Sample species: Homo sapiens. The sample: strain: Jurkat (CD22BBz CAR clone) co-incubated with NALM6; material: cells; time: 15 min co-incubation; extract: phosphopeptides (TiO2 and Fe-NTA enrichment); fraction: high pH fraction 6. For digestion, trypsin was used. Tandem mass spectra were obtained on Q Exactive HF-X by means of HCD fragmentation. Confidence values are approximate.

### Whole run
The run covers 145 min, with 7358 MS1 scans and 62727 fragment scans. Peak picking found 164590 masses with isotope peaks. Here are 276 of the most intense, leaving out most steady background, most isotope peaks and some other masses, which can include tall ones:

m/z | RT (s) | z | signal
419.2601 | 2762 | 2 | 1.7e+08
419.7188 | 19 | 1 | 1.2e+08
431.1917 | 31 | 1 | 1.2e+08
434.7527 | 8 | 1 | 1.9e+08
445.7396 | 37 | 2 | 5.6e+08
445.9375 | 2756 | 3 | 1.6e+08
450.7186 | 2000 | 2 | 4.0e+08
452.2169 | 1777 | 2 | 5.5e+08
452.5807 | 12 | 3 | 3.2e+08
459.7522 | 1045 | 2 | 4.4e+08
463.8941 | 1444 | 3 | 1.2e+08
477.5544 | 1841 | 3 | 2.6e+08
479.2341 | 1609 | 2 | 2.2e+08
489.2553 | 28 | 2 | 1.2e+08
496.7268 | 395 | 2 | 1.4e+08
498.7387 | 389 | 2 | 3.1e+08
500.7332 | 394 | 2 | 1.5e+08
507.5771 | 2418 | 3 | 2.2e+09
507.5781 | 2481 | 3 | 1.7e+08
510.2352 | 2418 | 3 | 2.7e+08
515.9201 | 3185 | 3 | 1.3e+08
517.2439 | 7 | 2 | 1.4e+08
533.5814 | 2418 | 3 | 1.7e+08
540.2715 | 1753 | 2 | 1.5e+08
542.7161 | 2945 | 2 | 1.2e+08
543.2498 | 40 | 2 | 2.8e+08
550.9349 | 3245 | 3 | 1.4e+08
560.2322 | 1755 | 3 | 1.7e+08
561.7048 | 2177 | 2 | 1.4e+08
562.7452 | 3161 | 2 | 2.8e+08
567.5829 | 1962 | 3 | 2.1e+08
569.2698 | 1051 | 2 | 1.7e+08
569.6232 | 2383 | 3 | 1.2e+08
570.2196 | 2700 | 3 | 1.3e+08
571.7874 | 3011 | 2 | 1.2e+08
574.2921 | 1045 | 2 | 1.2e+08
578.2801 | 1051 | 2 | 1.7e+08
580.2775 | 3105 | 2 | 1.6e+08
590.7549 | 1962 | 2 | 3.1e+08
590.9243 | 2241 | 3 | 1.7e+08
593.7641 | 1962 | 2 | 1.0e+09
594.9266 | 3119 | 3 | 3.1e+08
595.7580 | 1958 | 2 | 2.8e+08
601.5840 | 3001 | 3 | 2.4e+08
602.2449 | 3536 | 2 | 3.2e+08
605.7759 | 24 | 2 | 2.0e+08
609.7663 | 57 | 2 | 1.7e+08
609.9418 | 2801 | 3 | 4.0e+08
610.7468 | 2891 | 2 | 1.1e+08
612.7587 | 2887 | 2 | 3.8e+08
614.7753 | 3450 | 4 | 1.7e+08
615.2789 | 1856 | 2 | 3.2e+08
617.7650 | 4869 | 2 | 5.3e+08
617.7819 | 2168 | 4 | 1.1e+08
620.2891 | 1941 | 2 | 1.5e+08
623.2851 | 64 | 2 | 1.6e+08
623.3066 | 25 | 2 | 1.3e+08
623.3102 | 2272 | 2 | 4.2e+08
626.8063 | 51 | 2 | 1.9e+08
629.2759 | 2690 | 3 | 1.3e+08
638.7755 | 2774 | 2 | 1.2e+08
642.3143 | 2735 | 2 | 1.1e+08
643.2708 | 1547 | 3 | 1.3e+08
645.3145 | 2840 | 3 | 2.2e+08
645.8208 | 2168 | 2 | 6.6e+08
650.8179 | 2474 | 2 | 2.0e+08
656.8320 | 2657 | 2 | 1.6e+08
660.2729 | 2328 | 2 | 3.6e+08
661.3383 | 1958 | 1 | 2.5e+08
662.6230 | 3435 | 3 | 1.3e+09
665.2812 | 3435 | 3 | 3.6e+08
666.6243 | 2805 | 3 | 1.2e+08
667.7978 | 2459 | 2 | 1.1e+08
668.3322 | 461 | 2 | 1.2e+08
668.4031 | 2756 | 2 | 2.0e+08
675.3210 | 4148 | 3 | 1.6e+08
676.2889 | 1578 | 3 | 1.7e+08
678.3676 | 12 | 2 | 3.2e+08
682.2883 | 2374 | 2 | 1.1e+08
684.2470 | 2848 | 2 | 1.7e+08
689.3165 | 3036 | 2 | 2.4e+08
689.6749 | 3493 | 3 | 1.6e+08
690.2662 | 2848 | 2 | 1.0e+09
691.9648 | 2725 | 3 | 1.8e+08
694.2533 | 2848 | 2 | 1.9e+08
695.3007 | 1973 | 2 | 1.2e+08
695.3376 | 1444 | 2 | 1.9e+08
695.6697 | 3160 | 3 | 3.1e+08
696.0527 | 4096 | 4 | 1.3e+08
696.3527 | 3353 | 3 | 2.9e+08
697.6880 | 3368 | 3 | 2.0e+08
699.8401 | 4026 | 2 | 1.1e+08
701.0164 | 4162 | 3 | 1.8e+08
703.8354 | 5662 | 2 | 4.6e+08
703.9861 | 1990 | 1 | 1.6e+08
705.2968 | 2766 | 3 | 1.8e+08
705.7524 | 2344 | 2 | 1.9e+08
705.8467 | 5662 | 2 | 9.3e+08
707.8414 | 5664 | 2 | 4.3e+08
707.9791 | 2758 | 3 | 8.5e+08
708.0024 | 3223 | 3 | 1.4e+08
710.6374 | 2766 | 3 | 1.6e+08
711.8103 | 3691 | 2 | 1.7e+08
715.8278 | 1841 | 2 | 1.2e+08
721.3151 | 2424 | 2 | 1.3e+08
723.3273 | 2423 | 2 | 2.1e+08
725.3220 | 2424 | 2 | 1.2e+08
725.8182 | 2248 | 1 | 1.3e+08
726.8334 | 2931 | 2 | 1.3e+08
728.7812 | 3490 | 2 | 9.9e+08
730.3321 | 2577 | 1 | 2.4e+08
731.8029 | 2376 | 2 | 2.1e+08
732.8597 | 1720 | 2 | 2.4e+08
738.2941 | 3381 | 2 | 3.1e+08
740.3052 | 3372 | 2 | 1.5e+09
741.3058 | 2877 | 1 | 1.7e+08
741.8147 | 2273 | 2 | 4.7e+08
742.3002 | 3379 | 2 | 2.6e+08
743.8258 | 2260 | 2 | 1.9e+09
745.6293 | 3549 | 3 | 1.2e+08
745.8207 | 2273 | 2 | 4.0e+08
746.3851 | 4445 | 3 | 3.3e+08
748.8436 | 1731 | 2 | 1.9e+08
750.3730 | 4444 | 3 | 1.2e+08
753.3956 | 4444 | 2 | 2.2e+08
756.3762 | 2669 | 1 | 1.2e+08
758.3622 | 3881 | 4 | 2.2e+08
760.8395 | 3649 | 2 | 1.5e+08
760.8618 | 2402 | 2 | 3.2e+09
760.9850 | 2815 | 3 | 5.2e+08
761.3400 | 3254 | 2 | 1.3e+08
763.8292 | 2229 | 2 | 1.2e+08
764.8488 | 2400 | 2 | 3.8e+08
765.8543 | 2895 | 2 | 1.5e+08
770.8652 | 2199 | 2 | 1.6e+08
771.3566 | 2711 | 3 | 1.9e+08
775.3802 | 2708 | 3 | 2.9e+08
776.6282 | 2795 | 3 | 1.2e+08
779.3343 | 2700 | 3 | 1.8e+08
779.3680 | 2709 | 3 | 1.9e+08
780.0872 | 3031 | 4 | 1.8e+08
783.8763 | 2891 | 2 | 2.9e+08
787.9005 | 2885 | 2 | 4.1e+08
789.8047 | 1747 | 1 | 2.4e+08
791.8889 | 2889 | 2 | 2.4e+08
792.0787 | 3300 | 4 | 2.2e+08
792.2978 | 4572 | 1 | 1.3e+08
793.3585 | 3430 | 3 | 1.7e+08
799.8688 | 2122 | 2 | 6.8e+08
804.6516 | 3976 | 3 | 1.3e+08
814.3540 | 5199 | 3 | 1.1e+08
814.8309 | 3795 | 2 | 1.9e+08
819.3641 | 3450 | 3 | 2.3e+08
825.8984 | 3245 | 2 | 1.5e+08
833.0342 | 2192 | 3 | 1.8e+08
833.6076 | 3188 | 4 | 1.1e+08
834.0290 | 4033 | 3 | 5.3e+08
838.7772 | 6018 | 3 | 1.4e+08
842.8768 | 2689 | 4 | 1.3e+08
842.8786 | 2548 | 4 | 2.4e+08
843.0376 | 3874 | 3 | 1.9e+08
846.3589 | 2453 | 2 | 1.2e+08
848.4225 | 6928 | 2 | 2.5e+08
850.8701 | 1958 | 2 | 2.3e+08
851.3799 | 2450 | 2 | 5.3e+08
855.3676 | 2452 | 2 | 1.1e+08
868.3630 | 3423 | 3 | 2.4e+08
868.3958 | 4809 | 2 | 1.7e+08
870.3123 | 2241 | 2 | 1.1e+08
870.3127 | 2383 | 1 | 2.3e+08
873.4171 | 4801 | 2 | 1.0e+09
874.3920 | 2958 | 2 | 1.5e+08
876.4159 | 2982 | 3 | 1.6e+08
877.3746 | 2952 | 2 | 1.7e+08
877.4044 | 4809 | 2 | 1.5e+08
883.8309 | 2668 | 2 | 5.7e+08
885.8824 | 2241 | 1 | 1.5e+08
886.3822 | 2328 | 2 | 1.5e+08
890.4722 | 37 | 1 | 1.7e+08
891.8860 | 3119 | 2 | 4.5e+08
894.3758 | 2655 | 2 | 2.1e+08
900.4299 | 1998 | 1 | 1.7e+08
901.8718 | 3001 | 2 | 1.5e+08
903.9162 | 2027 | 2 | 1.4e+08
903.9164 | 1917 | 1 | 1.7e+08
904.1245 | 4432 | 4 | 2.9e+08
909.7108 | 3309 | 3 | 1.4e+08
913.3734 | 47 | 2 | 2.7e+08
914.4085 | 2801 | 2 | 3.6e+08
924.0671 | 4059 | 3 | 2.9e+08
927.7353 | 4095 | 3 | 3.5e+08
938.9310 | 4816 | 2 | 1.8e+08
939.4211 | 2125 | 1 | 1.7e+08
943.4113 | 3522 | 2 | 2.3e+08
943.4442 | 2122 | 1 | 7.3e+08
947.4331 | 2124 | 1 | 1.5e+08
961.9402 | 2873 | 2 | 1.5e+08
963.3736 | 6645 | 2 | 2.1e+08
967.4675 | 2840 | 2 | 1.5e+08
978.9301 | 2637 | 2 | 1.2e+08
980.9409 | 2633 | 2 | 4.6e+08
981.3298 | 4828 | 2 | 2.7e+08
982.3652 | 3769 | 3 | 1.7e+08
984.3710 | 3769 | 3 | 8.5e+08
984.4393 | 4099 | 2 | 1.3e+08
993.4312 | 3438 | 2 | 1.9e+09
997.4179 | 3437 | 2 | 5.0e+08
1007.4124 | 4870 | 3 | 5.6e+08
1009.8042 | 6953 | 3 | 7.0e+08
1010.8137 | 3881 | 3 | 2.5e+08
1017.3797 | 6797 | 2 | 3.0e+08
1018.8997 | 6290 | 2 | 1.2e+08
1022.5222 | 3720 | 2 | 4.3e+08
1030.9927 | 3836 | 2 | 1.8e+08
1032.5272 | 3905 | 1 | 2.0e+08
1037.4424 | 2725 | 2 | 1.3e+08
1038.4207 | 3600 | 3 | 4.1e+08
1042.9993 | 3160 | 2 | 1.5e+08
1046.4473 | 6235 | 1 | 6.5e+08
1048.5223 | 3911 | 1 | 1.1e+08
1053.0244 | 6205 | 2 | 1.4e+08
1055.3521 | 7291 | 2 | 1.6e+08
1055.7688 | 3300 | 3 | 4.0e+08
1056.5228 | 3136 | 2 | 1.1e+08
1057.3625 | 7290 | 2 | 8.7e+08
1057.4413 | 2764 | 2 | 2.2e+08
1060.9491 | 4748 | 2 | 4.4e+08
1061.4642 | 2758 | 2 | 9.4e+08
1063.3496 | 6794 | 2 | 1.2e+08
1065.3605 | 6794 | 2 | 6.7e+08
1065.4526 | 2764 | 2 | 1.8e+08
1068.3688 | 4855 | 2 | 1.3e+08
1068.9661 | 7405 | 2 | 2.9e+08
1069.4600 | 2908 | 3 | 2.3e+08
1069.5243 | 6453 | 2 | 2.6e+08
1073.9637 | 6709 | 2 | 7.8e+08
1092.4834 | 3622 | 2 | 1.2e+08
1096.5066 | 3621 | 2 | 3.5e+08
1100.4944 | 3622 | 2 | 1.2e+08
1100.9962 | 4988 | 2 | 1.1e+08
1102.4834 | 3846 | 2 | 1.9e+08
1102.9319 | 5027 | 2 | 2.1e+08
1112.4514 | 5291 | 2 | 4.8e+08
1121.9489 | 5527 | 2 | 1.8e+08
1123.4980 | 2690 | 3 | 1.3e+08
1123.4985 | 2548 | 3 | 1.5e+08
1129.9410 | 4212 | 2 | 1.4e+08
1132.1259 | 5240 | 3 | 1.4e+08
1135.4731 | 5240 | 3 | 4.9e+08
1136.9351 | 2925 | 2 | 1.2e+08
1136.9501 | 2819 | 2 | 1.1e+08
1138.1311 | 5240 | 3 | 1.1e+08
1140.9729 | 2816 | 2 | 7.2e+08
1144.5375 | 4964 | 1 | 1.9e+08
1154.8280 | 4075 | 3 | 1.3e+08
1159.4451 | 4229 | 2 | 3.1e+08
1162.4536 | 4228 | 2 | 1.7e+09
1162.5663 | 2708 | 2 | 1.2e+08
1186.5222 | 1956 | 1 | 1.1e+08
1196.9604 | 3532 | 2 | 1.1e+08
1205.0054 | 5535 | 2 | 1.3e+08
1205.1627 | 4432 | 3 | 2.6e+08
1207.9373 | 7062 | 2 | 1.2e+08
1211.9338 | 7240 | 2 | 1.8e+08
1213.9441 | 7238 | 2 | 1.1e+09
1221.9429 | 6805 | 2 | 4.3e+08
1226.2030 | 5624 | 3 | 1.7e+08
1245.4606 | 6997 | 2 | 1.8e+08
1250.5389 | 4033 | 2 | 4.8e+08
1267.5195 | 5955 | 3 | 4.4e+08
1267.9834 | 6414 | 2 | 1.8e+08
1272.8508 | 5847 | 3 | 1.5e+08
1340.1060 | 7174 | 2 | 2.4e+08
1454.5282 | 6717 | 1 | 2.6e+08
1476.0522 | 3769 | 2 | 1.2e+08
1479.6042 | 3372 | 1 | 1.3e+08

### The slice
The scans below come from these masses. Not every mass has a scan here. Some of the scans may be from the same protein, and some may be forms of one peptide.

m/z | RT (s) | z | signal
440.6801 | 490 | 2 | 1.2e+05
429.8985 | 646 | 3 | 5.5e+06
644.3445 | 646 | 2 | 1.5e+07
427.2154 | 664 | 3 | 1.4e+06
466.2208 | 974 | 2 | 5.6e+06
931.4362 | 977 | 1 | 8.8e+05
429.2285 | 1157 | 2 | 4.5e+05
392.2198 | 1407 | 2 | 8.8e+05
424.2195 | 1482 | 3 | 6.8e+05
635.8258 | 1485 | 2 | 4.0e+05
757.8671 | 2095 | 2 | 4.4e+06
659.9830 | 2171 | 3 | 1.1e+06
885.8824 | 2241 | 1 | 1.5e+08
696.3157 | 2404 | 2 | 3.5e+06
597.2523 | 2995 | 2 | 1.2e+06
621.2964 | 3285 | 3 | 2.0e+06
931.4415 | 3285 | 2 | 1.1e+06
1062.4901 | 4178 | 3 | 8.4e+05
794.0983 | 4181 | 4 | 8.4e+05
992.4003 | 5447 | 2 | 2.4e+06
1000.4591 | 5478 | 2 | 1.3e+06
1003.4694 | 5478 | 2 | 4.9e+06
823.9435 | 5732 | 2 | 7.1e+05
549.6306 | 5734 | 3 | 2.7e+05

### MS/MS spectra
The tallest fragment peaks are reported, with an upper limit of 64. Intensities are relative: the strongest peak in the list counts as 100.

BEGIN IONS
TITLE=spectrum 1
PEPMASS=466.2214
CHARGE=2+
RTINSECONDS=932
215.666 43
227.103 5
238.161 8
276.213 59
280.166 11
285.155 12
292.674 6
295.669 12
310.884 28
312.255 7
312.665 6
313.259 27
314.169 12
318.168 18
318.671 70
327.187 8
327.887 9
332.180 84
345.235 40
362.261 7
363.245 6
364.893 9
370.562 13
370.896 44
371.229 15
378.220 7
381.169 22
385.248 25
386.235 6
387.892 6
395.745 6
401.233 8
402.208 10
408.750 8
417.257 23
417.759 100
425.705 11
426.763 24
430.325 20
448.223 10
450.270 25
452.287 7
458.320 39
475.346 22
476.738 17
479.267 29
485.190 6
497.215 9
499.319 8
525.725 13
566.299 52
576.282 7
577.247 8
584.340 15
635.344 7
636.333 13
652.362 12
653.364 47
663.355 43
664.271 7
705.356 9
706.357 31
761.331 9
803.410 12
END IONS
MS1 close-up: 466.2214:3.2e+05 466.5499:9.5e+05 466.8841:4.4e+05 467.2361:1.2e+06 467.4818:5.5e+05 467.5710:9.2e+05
Proposed sequence: GLPSTAS[Phospho]GR[Label:13C(6)]
Confidence: 65%
Other contenders: GLPST[Phospho]ASGR[Label:13C(6)], probability 30%
The peaks do not settle the modification site.
Protein: Casein kinase I isoform delta (CSNK1D, P48730)
Explained peaks (best match): 238.161: y2, 577.247: y5, 664.271: y6, 761.331: y7, 381.169: y7(2+), 378.220: y4-H3PO4, 479.267: y5-H3PO4, 566.299: y6-H3PO4, 663.355: y7-H3PO4, 332.180: y7-H3PO4(2+)

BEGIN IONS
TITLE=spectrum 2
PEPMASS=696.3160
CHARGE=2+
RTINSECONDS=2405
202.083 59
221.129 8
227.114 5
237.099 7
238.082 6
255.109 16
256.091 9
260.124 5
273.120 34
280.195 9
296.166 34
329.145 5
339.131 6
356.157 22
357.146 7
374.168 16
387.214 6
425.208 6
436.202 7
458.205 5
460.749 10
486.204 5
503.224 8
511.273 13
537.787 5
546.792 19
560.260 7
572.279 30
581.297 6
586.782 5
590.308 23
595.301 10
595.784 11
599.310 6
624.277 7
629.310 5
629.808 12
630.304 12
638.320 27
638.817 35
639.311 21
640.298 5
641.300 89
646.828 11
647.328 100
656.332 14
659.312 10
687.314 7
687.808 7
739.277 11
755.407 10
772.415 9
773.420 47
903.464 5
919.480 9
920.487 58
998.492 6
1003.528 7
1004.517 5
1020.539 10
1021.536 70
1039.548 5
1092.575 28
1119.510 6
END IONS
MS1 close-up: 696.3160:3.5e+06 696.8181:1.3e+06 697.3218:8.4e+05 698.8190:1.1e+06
Proposed sequence: NSATFK[Label:2H(4)]S[Phospho]FEDR[Label:13C(6)]
Confidence: 99%
Protein: Tumor protein D54 (TPD52L2, O43399)
Explained peaks: 296.166: y2, 425.208: y3, 572.279: y4, 739.277: y5, 436.202: y6(2+), 1119.510: y8, 560.260: y8(2+), 595.784: y9(2+), 202.083: b2, 273.120: b3, 374.168: b4, 641.300: y5-H3PO4, 773.420: y6-H3PO4, 387.214: y6-H3PO4(2+), 920.487: y7-H3PO4, 460.749: y7-H3PO4(2+), 1021.536: y8-H3PO4, 511.273: y8-H3PO4(2+), 1092.575: y9-H3PO4, 546.792: y9-H3PO4(2+), 590.308: y10-H3PO4(2+), 255.109: b3-H2O, 256.091: b3-NH3, 356.157: b4-H2O, 503.224: b5-H2O, 998.492: b9-H3PO4, 647.328: p-H3PO4(2+), 687.314: p-H2O(2+), 687.808: p-NH3(2+), 260.124: SAT internal, 280.195: FK[Label:2H(4)] internal

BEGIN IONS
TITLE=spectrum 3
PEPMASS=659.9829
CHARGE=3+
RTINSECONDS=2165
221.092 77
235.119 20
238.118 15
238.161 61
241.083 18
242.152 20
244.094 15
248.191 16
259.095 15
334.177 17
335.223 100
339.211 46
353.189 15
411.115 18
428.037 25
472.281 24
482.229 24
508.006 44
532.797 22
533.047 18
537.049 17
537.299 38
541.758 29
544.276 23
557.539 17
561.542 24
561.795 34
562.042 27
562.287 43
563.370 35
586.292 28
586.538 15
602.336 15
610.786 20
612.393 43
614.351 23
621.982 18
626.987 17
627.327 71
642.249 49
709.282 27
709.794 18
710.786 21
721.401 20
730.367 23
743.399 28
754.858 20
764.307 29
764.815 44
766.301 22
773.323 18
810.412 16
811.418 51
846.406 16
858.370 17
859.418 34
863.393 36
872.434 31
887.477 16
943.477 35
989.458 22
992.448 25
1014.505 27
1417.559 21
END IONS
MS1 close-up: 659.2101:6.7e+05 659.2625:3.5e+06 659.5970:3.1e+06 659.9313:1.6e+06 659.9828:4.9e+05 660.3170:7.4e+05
Proposed sequence: K[Label:2H(4)]GS[Phospho]ITEYTAAEEK[Label:2H(4)]EDGR[Label:13C(6)]
Confidence: 75%
Other contenders: K[Label:2H(4)]GSITEY[Phospho]TAAEEK[Label:2H(4)]EDGR[Label:13C(6)], probability 20%
The peaks do not settle the modification site.
Protein: BCL2/adenovirus E1B 19 kDa protein-interacting protein 2 (BNIP2, Q12982)
Explained peaks (best match): 238.161: y2, 353.189: y3, 482.229: y4, 614.351: y5, 743.399: y6, 872.434: y7, 943.477: y8, 1014.505: y9, 754.858: y13(2+), 863.393: b7, 602.336: b6-H3PO4, 627.327: p-H3PO4(3+)

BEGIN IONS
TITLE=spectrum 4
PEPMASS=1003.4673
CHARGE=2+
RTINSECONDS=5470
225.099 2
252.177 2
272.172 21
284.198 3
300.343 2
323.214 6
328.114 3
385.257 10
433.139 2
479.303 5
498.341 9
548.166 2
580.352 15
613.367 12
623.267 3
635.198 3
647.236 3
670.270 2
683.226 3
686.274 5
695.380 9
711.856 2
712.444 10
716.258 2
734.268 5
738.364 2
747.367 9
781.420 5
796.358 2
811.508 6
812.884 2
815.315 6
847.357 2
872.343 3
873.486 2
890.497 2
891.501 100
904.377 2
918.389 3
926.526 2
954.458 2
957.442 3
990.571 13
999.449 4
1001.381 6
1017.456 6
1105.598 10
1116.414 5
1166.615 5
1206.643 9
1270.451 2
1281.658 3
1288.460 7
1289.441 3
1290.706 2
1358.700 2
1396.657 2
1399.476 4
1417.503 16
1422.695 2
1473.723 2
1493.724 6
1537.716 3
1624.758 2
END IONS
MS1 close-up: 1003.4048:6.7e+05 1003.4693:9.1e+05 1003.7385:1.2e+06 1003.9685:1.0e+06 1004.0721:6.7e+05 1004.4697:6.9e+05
Proposed sequence: GLLSDS[Phospho]M[Oxidation]TDVPVDTGVAAR[Label:13C(6)]
Confidence: 95%
Protein: Tumor protein D54 (TPD52L2, O43399)
Explained peaks: 252.177: y2, 323.214: y3, 479.303: y5, 580.352: y6, 695.380: y7, 891.501: y9, 990.571: y10, 1105.598: y11, 1206.643: y12, 284.198: b3, 873.486: y9-H2O, 1422.695: y14-H3PO4, 711.856: y14-H3PO4(2+), 1624.758: y16-H3PO4, 812.884: y16-H3PO4(2+), 918.389: b9-H3PO4, 1017.456: b10-H3PO4

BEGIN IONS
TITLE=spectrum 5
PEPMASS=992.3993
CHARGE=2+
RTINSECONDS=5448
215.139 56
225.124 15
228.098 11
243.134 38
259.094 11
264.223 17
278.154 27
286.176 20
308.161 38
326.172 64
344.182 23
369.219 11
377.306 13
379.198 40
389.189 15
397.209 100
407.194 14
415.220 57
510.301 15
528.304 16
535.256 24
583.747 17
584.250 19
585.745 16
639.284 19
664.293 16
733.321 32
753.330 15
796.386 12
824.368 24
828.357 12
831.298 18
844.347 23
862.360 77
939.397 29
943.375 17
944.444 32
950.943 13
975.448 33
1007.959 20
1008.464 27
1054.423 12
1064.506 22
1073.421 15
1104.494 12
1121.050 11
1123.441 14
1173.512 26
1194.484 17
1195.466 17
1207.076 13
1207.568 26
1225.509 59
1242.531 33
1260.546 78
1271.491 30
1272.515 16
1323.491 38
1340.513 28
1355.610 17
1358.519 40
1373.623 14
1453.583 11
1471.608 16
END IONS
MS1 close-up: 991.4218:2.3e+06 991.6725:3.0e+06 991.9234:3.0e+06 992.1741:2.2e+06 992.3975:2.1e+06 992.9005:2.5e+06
Proposed sequence: EITALSS[Phospho]EIES[Phospho]EQEMK
Confidence: 80%
Other contenders: EITALS[Phospho]SEIES[Phospho]EQEMK, probability 15%
The peaks do not settle the modification site.
Protein: Butyrophilin subfamily 3 member A2 (BTN3A2, P78410)
Explained peaks (best match): 278.154: y2, 407.194: y3, 535.256: y4, 664.293: y5, 831.298: y6, 1073.421: y8, 243.134: b2, 344.182: b3, 415.220: b4, 528.304: b5, 389.189: y3-H2O, 733.321: y6-H3PO4, 862.360: y7-H3PO4, 975.448: y8-H3PO4, 1104.494: y9-H3PO4, 1271.491: y10-H3PO4, 1358.519: y11-H3PO4, 1471.608: y12-H3PO4, 225.124: b2-H2O, 326.172: b3-H2O, 397.209: b4-H2O, 215.139: a2, 286.176: ITA internal

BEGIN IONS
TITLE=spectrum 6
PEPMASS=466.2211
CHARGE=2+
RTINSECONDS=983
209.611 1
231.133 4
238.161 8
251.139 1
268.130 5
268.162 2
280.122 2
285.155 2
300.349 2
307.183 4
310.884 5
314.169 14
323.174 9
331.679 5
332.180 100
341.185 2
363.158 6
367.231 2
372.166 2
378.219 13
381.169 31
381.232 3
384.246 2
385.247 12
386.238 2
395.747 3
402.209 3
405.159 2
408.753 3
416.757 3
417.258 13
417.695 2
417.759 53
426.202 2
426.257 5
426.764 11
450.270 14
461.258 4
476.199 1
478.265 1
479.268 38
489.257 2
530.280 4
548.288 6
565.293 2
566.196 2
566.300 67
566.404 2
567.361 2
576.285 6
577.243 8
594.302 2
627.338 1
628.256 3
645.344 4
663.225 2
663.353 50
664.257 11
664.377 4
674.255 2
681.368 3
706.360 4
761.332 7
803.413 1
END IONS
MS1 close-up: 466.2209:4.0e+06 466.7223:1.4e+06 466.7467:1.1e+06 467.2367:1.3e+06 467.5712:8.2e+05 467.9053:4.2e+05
Proposed sequence: GLPSTAS[Phospho]GR[Label:13C(6)]
Confidence: 99%
Protein: Casein kinase I isoform delta (CSNK1D, P48730)
Explained peaks: 238.161: y2, 405.159: y3, 476.199: y4, 577.243: y5, 761.332: y7, 381.169: y7(2+), 268.162: b3, 307.183: y3-H3PO4, 378.219: y4-H3PO4, 479.268: y5-H3PO4, 280.122: y5-H2O(2+), 566.300: y6-H3PO4, 663.353: y7-H3PO4, 332.180: y7-H3PO4(2+), 372.166: y7-H2O(2+)

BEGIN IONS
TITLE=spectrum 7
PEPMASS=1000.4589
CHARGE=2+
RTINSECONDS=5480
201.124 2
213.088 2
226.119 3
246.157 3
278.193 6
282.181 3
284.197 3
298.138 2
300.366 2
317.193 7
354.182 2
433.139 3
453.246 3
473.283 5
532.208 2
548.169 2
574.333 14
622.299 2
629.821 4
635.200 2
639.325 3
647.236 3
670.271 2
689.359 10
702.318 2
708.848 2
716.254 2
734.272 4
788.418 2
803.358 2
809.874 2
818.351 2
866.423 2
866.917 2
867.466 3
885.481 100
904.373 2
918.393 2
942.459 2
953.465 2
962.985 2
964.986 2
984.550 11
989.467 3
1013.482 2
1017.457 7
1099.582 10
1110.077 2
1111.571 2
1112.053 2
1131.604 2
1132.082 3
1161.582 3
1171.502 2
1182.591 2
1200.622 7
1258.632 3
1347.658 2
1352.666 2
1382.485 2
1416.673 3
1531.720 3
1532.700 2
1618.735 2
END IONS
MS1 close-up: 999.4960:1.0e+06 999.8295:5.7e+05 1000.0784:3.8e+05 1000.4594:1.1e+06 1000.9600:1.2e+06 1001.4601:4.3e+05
Relative to scan 4, the neutral mass is about 6.02 Da lighter. Shared peaks include that scan's b3. Moved by the same mass: that scan's y2 to 246.157, y3 to 317.193, y5 to 473.283, y6 to 574.333, y7 to 689.359.
Proposed sequence: GLLSDS[Phospho]M[Oxidation]TDVPVDTGVAAR
Confidence: 85%
Other contenders: GLLS[Phospho]DSM[Oxidation]TDVPVDTGVAAR, probability 10%
The peaks do not settle the modification site.
Protein: Tumor protein D54 (TPD52L2, O43399)
Explained peaks (best match): 246.157: y2, 317.193: y3, 473.283: y5, 574.333: y6, 689.359: y7, 885.481: y9, 984.550: y10, 1099.582: y11, 1200.622: y12, 1347.658: y13, 284.197: b3, 867.466: y9-H2O, 1416.673: y14-H3PO4, 708.848: y14-H3PO4(2+), 1531.720: y15-H3PO4, 1618.735: y16-H3PO4, 809.874: y16-H3PO4(2+), 866.423: y17-H3PO4(2+), 702.318: b7-H3PO4, 803.358: b8-H3PO4, 918.393: b9-H3PO4, 1017.457: b10-H3PO4, 201.124: LS internal, 866.917: y17-H3PO4(2+) iso1

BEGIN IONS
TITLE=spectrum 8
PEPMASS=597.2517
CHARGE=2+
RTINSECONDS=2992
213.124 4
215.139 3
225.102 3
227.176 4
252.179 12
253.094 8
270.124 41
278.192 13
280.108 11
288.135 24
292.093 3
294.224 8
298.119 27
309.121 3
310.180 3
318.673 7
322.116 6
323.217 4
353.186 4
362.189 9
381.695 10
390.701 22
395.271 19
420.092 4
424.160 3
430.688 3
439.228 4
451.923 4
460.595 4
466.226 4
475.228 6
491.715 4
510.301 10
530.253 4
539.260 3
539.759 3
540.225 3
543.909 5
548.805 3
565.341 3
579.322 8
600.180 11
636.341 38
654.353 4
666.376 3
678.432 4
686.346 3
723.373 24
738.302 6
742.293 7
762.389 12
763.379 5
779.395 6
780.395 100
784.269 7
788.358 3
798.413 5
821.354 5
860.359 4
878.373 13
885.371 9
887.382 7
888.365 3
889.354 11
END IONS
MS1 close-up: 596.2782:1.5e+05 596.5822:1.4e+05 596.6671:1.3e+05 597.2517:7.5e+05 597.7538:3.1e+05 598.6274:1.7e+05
Proposed sequence: EWGSGS[Phospho]DTLR[Label:13C(6)]
Confidence: 70%
Other contenders: EWGS[Phospho]GSDTLR[Label:13C(6)], probability 25%
The peaks do not settle the modification site.
Protein: Sarcoplasmic/endoplasmic reticulum calcium ATPase 2 (ATP2A2, P16615)
Explained peaks (best match): 294.224: y2, 395.271: y3, 510.301: y4, 821.354: y7, 878.373: y8, 579.322: y5-H3PO4, 636.341: y6-H3PO4, 318.673: y6-H3PO4(2+), 723.373: y7-H3PO4, 362.189: y7-H3PO4(2+), 780.395: y8-H3PO4, 860.359: y8-H2O, 390.701: y8-H3PO4(2+), 430.688: y8-H2O(2+), 298.119: b2-H2O, 288.135: a2, 215.139: TL internal

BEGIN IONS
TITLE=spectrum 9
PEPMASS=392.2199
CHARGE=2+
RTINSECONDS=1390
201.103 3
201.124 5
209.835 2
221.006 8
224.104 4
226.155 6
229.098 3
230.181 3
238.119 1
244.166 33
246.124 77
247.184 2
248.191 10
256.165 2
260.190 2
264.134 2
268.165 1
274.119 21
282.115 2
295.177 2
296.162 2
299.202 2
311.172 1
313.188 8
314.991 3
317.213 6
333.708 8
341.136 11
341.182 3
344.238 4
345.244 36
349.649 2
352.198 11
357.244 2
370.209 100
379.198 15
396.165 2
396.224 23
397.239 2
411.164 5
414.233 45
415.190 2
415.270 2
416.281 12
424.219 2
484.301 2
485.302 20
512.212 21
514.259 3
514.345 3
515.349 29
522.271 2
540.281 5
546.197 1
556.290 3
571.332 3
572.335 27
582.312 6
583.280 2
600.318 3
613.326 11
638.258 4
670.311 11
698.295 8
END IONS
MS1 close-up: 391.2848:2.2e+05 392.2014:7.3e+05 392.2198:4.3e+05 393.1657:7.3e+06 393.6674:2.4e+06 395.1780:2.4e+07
Proposed sequence: AVVVS[Phospho]PK[Label:2H(4)]
Confidence: 85%
Protein: Cyclin-K (CCNK, O75909) (or a close relative)
Explained peaks: 248.191: y2, 415.190: y3, 514.259: y4, 613.326: y5, 230.181: y2-H2O, 317.213: y3-H3PO4, 416.281: y4-H3PO4, 515.349: y5-H3PO4

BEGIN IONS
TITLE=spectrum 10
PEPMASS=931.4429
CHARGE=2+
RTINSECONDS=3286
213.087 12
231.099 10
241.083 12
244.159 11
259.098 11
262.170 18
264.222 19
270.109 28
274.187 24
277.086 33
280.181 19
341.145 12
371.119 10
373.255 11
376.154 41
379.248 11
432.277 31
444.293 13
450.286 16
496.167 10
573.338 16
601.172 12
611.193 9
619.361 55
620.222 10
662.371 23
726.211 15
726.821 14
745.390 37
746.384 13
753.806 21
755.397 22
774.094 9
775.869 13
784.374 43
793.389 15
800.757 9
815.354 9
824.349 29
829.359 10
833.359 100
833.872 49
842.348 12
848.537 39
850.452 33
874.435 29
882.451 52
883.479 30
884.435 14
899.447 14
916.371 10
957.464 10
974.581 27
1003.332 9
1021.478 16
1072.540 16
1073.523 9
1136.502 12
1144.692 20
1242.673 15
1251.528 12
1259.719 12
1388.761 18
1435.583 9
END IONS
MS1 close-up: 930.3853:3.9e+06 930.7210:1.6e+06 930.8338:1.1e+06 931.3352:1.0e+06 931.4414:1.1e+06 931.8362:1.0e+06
Proposed sequence: M[Oxidation]EVEDGLGS[Phospho]PK[Label:2H(4)]PEEIK[Label:2H(4)]
Confidence: 99%
Protein: Mediator of RNA polymerase II transcription subunit 13-like (MED13L, Q71F56)
Explained peaks: 264.222: y2, 619.361: y5, 848.537: y7, 1072.540: y9, 1242.673: y11, 277.086: b2, 376.154: b3, 620.222: b5, 974.581: y9-H3PO4, 1144.692: y11-H3PO4, 1259.719: y12-H3PO4, 1388.761: y13-H3PO4, 213.087: b2-CH4SO, 916.371: b9-H3PO4, 882.451: p-H3PO4(2+), 899.447: p-CH4SO(2+)

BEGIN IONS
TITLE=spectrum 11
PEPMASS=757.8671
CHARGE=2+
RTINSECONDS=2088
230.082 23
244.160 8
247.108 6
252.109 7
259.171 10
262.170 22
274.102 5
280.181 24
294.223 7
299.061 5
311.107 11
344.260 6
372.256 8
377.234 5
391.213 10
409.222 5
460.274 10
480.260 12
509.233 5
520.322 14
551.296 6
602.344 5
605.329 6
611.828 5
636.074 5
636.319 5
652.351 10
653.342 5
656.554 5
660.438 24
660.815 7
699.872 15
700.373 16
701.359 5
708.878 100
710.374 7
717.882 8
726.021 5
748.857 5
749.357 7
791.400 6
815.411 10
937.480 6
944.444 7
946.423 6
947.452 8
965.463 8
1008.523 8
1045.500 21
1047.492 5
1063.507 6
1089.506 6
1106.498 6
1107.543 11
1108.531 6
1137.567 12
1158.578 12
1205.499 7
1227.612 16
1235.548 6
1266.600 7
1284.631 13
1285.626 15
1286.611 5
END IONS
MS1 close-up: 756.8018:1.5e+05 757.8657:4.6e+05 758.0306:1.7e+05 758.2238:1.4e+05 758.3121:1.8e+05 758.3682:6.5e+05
Proposed sequence: K[Label:2H(4)]GS[Phospho]ITEYTAAEEK[Label:2H(4)]
Confidence: 99%
Protein: BCL2/adenovirus E1B 19 kDa protein-interacting protein 2 (BNIP2, Q12982)
Explained peaks: 280.181: y2, 409.222: y3, 480.260: y4, 551.296: y5, 652.351: y6, 815.411: y7, 944.444: y8, 1045.500: y9, 1158.578: y10, 1106.498: b10, 1235.548: b11, 262.170: y2-H2O, 391.213: y3-H2O, 1227.612: y11-H3PO4, 1284.631: y12-H3PO4, 259.171: b3-H3PO4, 372.256: b4-H3PO4, 602.344: b6-H3PO4, 946.423: b8-H2O, 937.480: b9-H3PO4, 509.233: b9-H2O(2+), 1008.523: b10-H3PO4, 1137.567: b11-H3PO4, 1266.600: b12-H3PO4, 708.878: p-H3PO4(2+), 748.857: p-H2O(2+), 749.357: p-NH3(2+), 1285.626: y12-H3PO4 iso1

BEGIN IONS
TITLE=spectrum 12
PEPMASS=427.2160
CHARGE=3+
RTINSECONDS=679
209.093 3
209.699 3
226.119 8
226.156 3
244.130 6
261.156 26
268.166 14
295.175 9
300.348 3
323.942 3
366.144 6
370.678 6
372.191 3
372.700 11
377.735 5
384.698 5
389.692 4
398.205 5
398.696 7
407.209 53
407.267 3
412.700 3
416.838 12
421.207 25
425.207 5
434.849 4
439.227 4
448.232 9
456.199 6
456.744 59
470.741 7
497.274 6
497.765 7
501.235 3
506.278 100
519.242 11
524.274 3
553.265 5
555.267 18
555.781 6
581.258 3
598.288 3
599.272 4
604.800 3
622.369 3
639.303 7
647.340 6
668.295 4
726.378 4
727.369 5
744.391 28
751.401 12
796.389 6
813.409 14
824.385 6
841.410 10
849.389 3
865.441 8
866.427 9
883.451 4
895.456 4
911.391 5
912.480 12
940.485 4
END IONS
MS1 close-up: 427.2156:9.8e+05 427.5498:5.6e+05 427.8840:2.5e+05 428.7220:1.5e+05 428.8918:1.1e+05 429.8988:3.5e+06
Proposed sequence: AVVVS[Phospho]PKEENK
Confidence: 99%
Protein: Cyclin-K (CCNK, O75909)
Explained peaks: 261.156: y2, 519.242: y4, 647.340: y5, 744.391: y6, 372.700: y6(2+), 911.391: y7, 456.199: y7(2+), 555.267: y9(2+), 604.800: y10(2+), 244.130: y2-NH3, 372.191: y3-H2O, 501.235: y4-H2O, 726.378: y6-H2O, 727.369: y6-NH3, 813.409: y7-H3PO4, 407.209: y7-H3PO4(2+), 912.480: y8-H3PO4, 456.744: y8-H3PO4(2+), 506.278: y9-H3PO4(2+), 421.207: p-H2O(3+), 226.156: PK internal, 366.144: VVS[Phospho] internal, 598.288: PKEEN internal

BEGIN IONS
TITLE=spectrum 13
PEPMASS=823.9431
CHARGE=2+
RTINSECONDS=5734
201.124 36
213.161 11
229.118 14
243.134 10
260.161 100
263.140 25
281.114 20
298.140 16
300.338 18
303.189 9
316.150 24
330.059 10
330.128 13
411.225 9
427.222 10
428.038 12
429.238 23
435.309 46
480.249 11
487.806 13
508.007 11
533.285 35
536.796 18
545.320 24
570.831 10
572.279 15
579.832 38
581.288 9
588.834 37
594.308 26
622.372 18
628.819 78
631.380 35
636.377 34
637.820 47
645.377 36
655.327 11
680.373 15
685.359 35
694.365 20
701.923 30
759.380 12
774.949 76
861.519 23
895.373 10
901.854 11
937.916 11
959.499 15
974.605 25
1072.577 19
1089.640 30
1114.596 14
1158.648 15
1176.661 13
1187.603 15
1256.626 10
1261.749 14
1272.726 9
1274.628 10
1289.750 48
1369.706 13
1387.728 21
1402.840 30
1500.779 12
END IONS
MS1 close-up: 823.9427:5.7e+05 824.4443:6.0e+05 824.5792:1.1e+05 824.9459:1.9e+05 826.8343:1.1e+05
Proposed sequence: R[Label:13C(6)]S[Phospho]AK[Label:2H(4)]PETVIDSLLQ
Confidence: 99%
Protein: Kinesin-like protein KIF3A (KIF3A, Q9Y496)
Explained peaks: 260.161: y2, 1114.596: y10, 330.128: b2, 533.285: b4, 759.380: b6, 959.499: b8, 480.249: b8(2+), 1072.577: b9, 536.796: b9(2+), 1187.603: b10, 594.308: b10(2+), 1274.628: b11, 637.820: b11(2+), 1387.728: b12, 694.365: b12(2+), 1500.779: b13, 243.134: y2-NH3, 303.189: b3-H3PO4, 435.309: b4-H3PO4, 861.519: b8-H3PO4, 974.605: b9-H3PO4, 487.806: b9-H3PO4(2+), 1089.640: b10-H3PO4, 545.320: b10-H3PO4(2+), 1176.661: b11-H3PO4, 1256.626: b11-H2O, 588.834: b11-H3PO4(2+), 628.819: b11-H2O(2+), 1289.750: b12-H3PO4, 1369.706: b12-H2O, 645.377: b12-H3PO4(2+), 685.359: b12-H2O(2+), 1402.840: b13-H3PO4, 701.923: b13-H3PO4(2+), 774.949: p-H3PO4(2+), 201.124: TV internal, 213.161: VI internal, 229.118: ID internal, 298.140: IDS-H2O internal, 316.150: IDS internal, 427.222: PETV internal, 429.238: TVID internal, 655.327: PETVID internal

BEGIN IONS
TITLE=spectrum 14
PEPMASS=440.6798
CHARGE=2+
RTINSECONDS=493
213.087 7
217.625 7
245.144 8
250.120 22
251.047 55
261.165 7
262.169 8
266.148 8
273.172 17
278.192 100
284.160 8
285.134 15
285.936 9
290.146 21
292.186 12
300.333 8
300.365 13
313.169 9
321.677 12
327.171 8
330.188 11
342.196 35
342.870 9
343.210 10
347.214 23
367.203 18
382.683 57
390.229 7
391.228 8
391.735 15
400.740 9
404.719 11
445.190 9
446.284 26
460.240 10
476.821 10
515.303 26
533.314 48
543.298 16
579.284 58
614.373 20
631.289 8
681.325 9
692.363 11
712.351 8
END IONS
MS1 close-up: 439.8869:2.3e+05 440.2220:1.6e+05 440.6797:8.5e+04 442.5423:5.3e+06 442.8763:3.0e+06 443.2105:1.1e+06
Proposed sequence: SSSSSS[Phospho]PR[Label:13C(6)]
Confidence: 55%
Protein: Heterogeneous nuclear ribonucleoprotein L-like (HNRNPLL, Q8WVV9), if the peptide is right
Explained peaks: 278.192: y2, 445.190: y3, 261.165: y2-NH3, 347.214: y3-H3PO4, 217.625: y4-H3PO4(2+)

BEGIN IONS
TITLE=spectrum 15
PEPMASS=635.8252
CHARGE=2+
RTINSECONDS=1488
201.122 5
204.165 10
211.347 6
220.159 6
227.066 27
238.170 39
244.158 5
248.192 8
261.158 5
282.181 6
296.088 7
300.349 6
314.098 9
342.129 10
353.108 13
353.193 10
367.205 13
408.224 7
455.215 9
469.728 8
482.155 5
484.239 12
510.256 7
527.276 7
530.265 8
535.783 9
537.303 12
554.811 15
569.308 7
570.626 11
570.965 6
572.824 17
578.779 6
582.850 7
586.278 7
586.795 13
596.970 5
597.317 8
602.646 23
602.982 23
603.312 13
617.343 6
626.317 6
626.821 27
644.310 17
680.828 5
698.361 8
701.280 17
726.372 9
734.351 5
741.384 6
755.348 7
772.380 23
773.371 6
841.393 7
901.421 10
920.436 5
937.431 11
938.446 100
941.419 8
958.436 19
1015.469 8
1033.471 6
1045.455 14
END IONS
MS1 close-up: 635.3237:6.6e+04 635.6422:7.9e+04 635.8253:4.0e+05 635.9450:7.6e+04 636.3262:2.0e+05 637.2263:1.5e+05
Proposed sequence: EAK[Label:2H(4)]PDELMDSK[Label:2H(4)]
Confidence: 99%
Protein: Vesicle-associated membrane protein-associated protein A (VAPA, Q9P0L0)
Explained peaks: 238.170: y2, 353.193: y3, 484.239: y4, 597.317: y5, 726.372: y6, 841.393: y7, 938.446: y8, 469.728: y8(2+), 535.783: y9(2+), 1033.471: b9, 220.159: y2-H2O, 920.436: y8-H2O, 527.276: b5-H2O, 901.421: b8-NH3, 1015.469: b9-H2O, 626.821: p-H2O(2+), 342.129: PDE internal, 455.215: PDEL internal, 701.280: PDELMD internal

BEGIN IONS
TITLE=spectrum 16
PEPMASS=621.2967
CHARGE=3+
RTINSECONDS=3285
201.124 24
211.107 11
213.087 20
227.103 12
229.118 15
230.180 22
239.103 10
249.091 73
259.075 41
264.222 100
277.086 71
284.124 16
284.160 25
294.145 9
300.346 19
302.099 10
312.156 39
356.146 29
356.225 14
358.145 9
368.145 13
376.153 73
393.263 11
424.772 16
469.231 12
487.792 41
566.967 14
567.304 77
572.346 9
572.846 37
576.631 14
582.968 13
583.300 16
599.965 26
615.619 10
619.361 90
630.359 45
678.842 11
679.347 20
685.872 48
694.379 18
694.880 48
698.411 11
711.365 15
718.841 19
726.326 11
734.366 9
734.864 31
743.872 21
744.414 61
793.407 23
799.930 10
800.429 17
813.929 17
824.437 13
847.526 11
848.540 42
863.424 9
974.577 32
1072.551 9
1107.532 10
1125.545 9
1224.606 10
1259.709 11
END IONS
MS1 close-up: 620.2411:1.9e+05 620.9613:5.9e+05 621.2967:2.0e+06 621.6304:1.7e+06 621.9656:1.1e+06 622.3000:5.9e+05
Same neutral mass as scan 10, at another charge and at about the same time. The peaks in common include scan 10's b2, b3, y2, y5, y7 and y9.
Proposed sequence: M[Oxidation]EVEDGLGS[Phospho]PK[Label:2H(4)]PEEIK[Label:2H(4)]
Confidence: 99%
Protein: Mediator of RNA polymerase II transcription subunit 13-like (MED13L, Q71F56)
Explained peaks: 264.222: y2, 393.263: y3, 619.361: y5, 848.540: y7, 424.772: y7(2+), 1072.551: y9, 679.347: y12(2+), 743.872: y13(2+), 793.407: y14(2+), 277.086: b2, 376.153: b3, 974.577: y9-H3PO4, 487.792: y9-H3PO4(2+), 572.846: y11-H3PO4(2+), 1259.709: y12-H3PO4, 630.359: y12-H3PO4(2+), 694.880: y13-H3PO4(2+), 734.864: y13-H2O(2+), 744.414: y14-H3PO4(2+), 213.087: b2-CH4SO, 259.075: b2-H2O, 312.156: b3-CH4SO, 358.145: b3-H2O, 249.091: a2, 599.965: p-CH4SO(3+), 615.619: p-NH3(3+), 201.124: EV-CO internal, 211.107: EV-H2O internal, 227.103: PE internal, 229.118: EV internal, 230.180: PK[Label:2H(4)] internal, 302.099: EDG internal, 356.146: PEE internal, 469.231: PEEI internal

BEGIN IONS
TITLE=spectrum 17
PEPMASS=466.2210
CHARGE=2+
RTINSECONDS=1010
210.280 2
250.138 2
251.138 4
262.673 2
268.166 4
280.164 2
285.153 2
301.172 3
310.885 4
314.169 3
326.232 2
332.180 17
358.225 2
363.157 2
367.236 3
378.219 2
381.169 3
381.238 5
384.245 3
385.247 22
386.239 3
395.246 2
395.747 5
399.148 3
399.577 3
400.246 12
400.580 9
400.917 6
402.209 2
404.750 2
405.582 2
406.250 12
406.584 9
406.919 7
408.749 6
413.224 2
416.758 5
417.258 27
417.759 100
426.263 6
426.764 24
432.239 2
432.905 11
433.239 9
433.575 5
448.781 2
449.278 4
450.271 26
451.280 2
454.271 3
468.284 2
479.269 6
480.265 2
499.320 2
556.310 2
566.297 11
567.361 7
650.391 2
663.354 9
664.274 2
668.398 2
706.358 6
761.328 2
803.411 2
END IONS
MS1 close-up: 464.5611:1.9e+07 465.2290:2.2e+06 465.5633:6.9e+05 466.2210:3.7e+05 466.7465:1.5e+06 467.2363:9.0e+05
Proposed sequence: unknown

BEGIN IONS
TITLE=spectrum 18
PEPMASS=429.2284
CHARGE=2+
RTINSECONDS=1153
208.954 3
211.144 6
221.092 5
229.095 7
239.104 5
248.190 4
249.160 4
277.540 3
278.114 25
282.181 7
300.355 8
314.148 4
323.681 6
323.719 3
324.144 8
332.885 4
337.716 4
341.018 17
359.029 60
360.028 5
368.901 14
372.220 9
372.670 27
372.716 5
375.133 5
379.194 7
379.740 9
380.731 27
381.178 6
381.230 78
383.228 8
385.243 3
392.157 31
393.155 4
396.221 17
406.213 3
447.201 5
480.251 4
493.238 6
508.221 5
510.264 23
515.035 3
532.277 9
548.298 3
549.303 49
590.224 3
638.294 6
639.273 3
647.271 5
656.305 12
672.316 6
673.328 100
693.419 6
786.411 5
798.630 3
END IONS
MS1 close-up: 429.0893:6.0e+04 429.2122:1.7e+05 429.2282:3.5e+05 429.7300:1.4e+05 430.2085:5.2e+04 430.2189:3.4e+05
Proposed sequence: AIYNNMK[Label:2H(4)]
Confidence: 99%
Protein: Sarcoplasmic/endoplasmic reticulum calcium ATPase 2 (ATP2A2, P16615) (or a close relative)
Explained peaks: 282.181: y2, 396.221: y3, 510.264: y4, 673.328: y5, 786.411: y6, 379.194: y3-NH3, 493.238: y4-NH3, 656.305: y5-NH3, 392.157: YNN internal

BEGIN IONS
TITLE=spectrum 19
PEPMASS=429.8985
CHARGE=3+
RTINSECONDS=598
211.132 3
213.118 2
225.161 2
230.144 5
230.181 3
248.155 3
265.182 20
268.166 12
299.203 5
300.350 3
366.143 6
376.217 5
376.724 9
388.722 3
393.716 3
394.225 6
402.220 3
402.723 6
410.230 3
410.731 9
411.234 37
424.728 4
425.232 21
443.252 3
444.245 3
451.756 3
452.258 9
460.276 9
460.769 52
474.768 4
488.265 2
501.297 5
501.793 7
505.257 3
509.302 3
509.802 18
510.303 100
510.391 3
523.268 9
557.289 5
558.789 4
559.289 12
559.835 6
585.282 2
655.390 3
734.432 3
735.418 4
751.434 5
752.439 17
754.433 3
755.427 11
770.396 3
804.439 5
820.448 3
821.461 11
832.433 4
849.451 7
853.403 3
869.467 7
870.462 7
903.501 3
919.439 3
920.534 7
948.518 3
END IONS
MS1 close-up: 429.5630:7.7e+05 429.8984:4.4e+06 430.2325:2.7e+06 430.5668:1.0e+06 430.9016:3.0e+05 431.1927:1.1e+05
Relative to scan 12, this peptide measures about 8.05 Da heavier. Shifted by that mass, divided by the ion's charge: that scan's y5 to 655.390, y6 to 752.439, y6(2+) to 376.724, y7 to 919.439, y9(2+) to 559.289.
Proposed sequence: AVVVS[Phospho]PK[Label:2H(4)]EENK[Label:2H(4)]
Confidence: 99%
Protein: Cyclin-K (CCNK, O75909)
Explained peaks: 265.182: y2, 394.225: y3, 523.268: y4, 655.390: y5, 752.439: y6, 376.724: y6(2+), 919.439: y7, 559.289: y9(2+), 248.155: y2-NH3, 376.217: y3-H2O, 505.257: y4-H2O, 734.432: y6-H2O, 735.418: y6-NH3, 821.461: y7-H3PO4, 411.234: y7-H3PO4(2+), 920.534: y8-H3PO4, 460.769: y8-H3PO4(2+), 510.303: y9-H3PO4(2+), 559.835: y10-H3PO4(2+), 230.181: PK[Label:2H(4)] internal, 366.143: VVS[Phospho] internal, 488.265: PK[Label:2H(4)]EE internal

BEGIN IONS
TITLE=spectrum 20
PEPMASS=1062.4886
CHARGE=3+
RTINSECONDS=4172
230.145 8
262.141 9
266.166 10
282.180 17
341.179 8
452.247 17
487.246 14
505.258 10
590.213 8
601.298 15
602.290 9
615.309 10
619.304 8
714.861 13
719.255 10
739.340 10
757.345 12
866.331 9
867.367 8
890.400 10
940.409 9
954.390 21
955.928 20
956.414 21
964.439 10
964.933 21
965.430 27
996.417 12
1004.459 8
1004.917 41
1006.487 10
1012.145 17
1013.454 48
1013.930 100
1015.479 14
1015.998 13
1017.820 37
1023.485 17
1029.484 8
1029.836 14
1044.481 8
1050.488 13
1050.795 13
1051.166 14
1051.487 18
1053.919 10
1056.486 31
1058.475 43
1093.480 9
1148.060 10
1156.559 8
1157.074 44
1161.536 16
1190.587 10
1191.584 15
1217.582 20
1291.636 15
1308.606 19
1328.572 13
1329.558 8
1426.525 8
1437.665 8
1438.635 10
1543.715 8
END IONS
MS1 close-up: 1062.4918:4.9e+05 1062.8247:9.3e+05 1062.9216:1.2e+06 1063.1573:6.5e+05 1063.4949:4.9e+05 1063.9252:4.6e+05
Proposed sequence: ENK[Label:2H(4)]ENSS[Phospho]PSVTSANLDHTK[Label:2H(4)]PC[Carbamidomethyl]WYWDK[Label:2H(4)]
Confidence: 75%
Other contenders: ENK[Label:2H(4)]ENSSPSVTS[Phospho]ANLDHTK[Label:2H(4)]PC[Carbamidomethyl]WYWDK[Label:2H(4)], probability 10%; ENK[Label:2H(4)]ENSSPSVT[Phospho]SANLDHTK[Label:2H(4)]PC[Carbamidomethyl]WYWDK[Label:2H(4)], probability 5%
The peaks do not settle the modification site.
Protein: Cyclin-K (CCNK, O75909)
Explained peaks (best match): 266.166: y2, 452.247: y3, 615.309: y4, 1058.475: y7, 1190.587: y8, 1291.636: y9, 714.861: y10(2+), 1543.715: y11, 1015.479: y16(2+), 1157.074: y19(2+), 505.258: b4, 619.304: b5, 1006.487: y16-H2O(2+), 1148.060: y19-H2O(2+), 1191.584: y20-H3PO4(2+), 487.246: b4-H2O, 601.298: b5-H2O, 1029.836: p-H3PO4(3+), 1056.486: p-H2O(3+)

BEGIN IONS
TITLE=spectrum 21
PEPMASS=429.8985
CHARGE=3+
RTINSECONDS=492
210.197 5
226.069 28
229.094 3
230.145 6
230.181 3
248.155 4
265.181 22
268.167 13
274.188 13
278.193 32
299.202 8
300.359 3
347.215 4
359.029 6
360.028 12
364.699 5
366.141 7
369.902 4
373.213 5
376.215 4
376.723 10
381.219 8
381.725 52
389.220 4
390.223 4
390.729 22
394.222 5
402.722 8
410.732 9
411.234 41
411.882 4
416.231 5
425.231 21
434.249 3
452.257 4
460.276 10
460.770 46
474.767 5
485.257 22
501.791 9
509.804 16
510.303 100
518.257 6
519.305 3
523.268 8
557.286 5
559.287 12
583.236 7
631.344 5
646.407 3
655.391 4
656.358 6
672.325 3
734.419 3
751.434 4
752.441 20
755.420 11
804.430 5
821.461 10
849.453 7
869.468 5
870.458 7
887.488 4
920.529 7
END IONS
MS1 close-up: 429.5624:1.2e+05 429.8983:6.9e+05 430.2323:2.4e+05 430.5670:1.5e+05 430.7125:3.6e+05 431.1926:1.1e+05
Same precursor as scan 19, but 2 min earlier. Recurring here: that scan's y2, y3, y4, y5, y6, y6(2+) and y9(2+).
Proposed sequence: AVVVS[Phospho]PK[Label:2H(4)]EENK[Label:2H(4)]
Confidence: 99%
Protein: Cyclin-K (CCNK, O75909)
Explained peaks: 265.181: y2, 394.222: y3, 523.268: y4, 655.391: y5, 752.441: y6, 376.723: y6(2+), 559.287: y9(2+), 248.155: y2-NH3, 376.215: y3-H2O, 734.419: y6-H2O, 821.461: y7-H3PO4, 411.234: y7-H3PO4(2+), 920.529: y8-H3PO4, 460.770: y8-H3PO4(2+), 510.303: y9-H3PO4(2+), 366.141: VVS[Phospho] internal

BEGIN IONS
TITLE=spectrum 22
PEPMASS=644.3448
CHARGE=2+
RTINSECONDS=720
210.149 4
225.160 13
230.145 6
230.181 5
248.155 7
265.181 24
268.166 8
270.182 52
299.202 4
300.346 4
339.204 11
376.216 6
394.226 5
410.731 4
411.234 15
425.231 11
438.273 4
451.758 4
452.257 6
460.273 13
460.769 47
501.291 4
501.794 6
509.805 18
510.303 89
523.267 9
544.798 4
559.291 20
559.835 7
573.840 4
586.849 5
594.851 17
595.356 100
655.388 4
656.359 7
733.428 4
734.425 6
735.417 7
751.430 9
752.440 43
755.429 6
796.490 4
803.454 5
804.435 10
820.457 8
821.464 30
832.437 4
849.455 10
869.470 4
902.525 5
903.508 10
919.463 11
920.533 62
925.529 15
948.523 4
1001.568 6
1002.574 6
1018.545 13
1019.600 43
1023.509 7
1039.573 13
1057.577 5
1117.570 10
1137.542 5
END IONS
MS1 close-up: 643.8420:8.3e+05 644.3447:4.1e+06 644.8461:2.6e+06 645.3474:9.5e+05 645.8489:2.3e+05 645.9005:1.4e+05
The same neutral mass as scan 19, in a different charge state, but 2 min later. The peaks in common include scan 19's y2, y3, y4, y5, y6 and y9(2+).
Proposed sequence: AVVVS[Phospho]PK[Label:2H(4)]EENK[Label:2H(4)]
Confidence: 99%
Protein: Cyclin-K (CCNK, O75909)
Explained peaks: 265.181: y2, 394.226: y3, 523.267: y4, 655.388: y5, 752.440: y6, 1117.570: y9, 559.291: y9(2+), 270.182: b3, 1023.509: b9, 1137.542: b10, 248.155: y2-NH3, 376.216: y3-H2O, 734.425: y6-H2O, 735.417: y6-NH3, 821.464: y7-H3PO4, 411.234: y7-H3PO4(2+), 920.533: y8-H3PO4, 460.769: y8-H3PO4(2+), 1019.600: y9-H3PO4, 510.303: y9-H3PO4(2+), 559.835: y10-H3PO4(2+), 438.273: b5-H3PO4, 796.490: b8-H3PO4, 925.529: b9-H3PO4, 1039.573: b10-H3PO4, 595.356: p-H3PO4(2+), 230.181: PK[Label:2H(4)] internal

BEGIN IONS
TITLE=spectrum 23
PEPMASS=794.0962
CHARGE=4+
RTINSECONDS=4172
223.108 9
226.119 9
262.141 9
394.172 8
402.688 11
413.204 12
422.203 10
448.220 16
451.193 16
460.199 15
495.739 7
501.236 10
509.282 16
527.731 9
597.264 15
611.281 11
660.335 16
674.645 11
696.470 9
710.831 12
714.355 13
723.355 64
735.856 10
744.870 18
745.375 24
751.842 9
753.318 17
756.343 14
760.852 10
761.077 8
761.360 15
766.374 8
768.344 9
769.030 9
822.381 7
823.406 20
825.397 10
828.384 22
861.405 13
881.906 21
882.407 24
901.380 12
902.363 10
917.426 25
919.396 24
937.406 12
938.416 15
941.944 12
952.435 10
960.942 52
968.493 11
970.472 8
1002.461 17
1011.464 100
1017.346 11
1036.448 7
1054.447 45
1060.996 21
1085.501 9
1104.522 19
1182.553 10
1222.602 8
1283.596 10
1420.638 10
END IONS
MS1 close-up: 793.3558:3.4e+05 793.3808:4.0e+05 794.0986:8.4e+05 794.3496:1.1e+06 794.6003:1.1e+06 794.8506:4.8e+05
Proposed sequence: ENKENSS[Phospho]PSVTSANLDHTKPC[Carbamidomethyl]WYWDK
Confidence: 70%
Other contenders: ENKENS[Phospho]SPSVTSANLDHTKPC[Carbamidomethyl]WYWDK, probability 30%
The peaks do not settle the modification site.
Protein: Cyclin-K (CCNK, O75909)
Explained peaks (best match): 262.141: y2, 448.220: y3, 611.281: y4, 1054.447: y7, 527.731: y7(2+), 1182.553: y8, 1283.596: y9, 1420.638: y10, 710.831: y10(2+), 768.344: y11(2+), 881.906: y13(2+), 917.426: y14(2+), 960.942: y15(2+), 1011.464: y16(2+), 674.645: y16(3+), 1060.996: y17(2+), 1104.522: y18(2+), 769.030: y19(3+), 501.236: b4, 1036.448: y7-H2O, 952.435: y15-NH3(2+), 1002.461: y16-H2O(2+), 597.264: b5-H2O, 828.384: b16-H3PO4(2+), 882.407: y13(2+) iso1

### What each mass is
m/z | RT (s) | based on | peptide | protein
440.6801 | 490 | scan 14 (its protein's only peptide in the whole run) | SSSSSS[Phospho]PR[Label:13C(6)] (uncertain) | HNRNPLL, if the peptide is right (rests on one peptide)
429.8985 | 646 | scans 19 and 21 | AVVVS[Phospho]PK[Label:2H(4)]EENK[Label:2H(4)] | CCNK
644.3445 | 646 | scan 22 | AVVVS[Phospho]PK[Label:2H(4)]EENK[Label:2H(4)] | CCNK
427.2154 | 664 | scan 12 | AVVVS[Phospho]PKEENK | CCNK
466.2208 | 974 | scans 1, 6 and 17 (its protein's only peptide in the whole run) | GLPSTAS[Phospho]GR[Label:13C(6)] | CSNK1D (rests on one peptide)
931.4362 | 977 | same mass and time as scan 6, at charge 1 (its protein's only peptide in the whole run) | GLPSTAS[Phospho]GR[Label:13C(6)] | CSNK1D (rests on one peptide)
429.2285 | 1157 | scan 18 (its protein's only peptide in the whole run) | AIYNNMK[Label:2H(4)] | ATP2A2 (or a close relative) (rests on one peptide)
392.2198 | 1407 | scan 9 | AVVVS[Phospho]PK[Label:2H(4)] | CCNK (or a close relative)
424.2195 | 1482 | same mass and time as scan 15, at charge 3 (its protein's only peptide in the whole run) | EAK[Label:2H(4)]PDELMDSK[Label:2H(4)] | VAPA (rests on one peptide)
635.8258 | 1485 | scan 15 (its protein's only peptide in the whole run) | EAK[Label:2H(4)]PDELMDSK[Label:2H(4)] | VAPA (rests on one peptide)
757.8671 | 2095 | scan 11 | K[Label:2H(4)]GS[Phospho]ITEYTAAEEK[Label:2H(4)] | BNIP2
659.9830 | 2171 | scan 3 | K[Label:2H(4)]GS[Phospho]ITEYTAAEEK[Label:2H(4)]EDGR[Label:13C(6)] (site uncertain) | BNIP2
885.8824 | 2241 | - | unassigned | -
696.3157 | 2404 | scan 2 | NSATFK[Label:2H(4)]S[Phospho]FEDR[Label:13C(6)] | TPD52L2
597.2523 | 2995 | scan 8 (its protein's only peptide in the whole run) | EWGSGS[Phospho]DTLR[Label:13C(6)] (site uncertain) | ATP2A2 (rests on one peptide)
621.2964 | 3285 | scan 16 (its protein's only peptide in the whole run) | M[Oxidation]EVEDGLGS[Phospho]PK[Label:2H(4)]PEEIK[Label:2H(4)] | MED13L (rests on one peptide)
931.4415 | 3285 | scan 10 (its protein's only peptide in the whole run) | M[Oxidation]EVEDGLGS[Phospho]PK[Label:2H(4)]PEEIK[Label:2H(4)] | MED13L (rests on one peptide)
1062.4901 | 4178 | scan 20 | ENK[Label:2H(4)]ENSS[Phospho]PSVTSANLDHTK[Label:2H(4)]PC[Carbamidomethyl]WYWDK[Label:2H(4)] (site uncertain) | CCNK
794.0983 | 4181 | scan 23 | ENKENSS[Phospho]PSVTSANLDHTKPC[Carbamidomethyl]WYWDK (site uncertain) | CCNK
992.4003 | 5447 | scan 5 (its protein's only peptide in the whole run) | EITALSS[Phospho]EIES[Phospho]EQEMK (site uncertain) | BTN3A2 (rests on one peptide)
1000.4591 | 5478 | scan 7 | GLLSDS[Phospho]M[Oxidation]TDVPVDTGVAAR (site uncertain) | TPD52L2
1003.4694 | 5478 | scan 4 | GLLSDS[Phospho]M[Oxidation]TDVPVDTGVAAR[Label:13C(6)] | TPD52L2
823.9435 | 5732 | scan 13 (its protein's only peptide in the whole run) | R[Label:13C(6)]S[Phospho]AK[Label:2H(4)]PETVIDSLLQ | KIF3A (rests on one peptide)
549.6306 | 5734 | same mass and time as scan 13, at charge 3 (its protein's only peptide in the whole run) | R[Label:13C(6)]S[Phospho]AK[Label:2H(4)]PETVIDSLLQ | KIF3A (rests on one peptide)

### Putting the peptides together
- Scans 2, 4 and 7: 2 peptides of Tumor protein D54 (TPD52L2, O43399). These scans cover residues 16-34 and 160-170 of its 206 residues.
- Scans 3 and 11: 2 peptides of BCL2/adenovirus E1B 19 kDa protein-interacting protein 2 (BNIP2, Q12982). These scans cover residues 112-128 of its 314 residues.
- Scans 8 and 18: 2 peptides of Sarcoplasmic/endoplasmic reticulum calcium ATPase 2 (ATP2A2, P16615). These scans cover residues 550-559 and 751-757 of its 1042 residues. 1 of the peptides could also come from a close relative.
- Scans 9, 12, 19, 20, 21, 22 and 23: 3 peptides of Cyclin-K (CCNK, O75909). These scans cover residues 3-28 and 336-346 of its 580 residues. 1 of the peptides could also come from a close relative.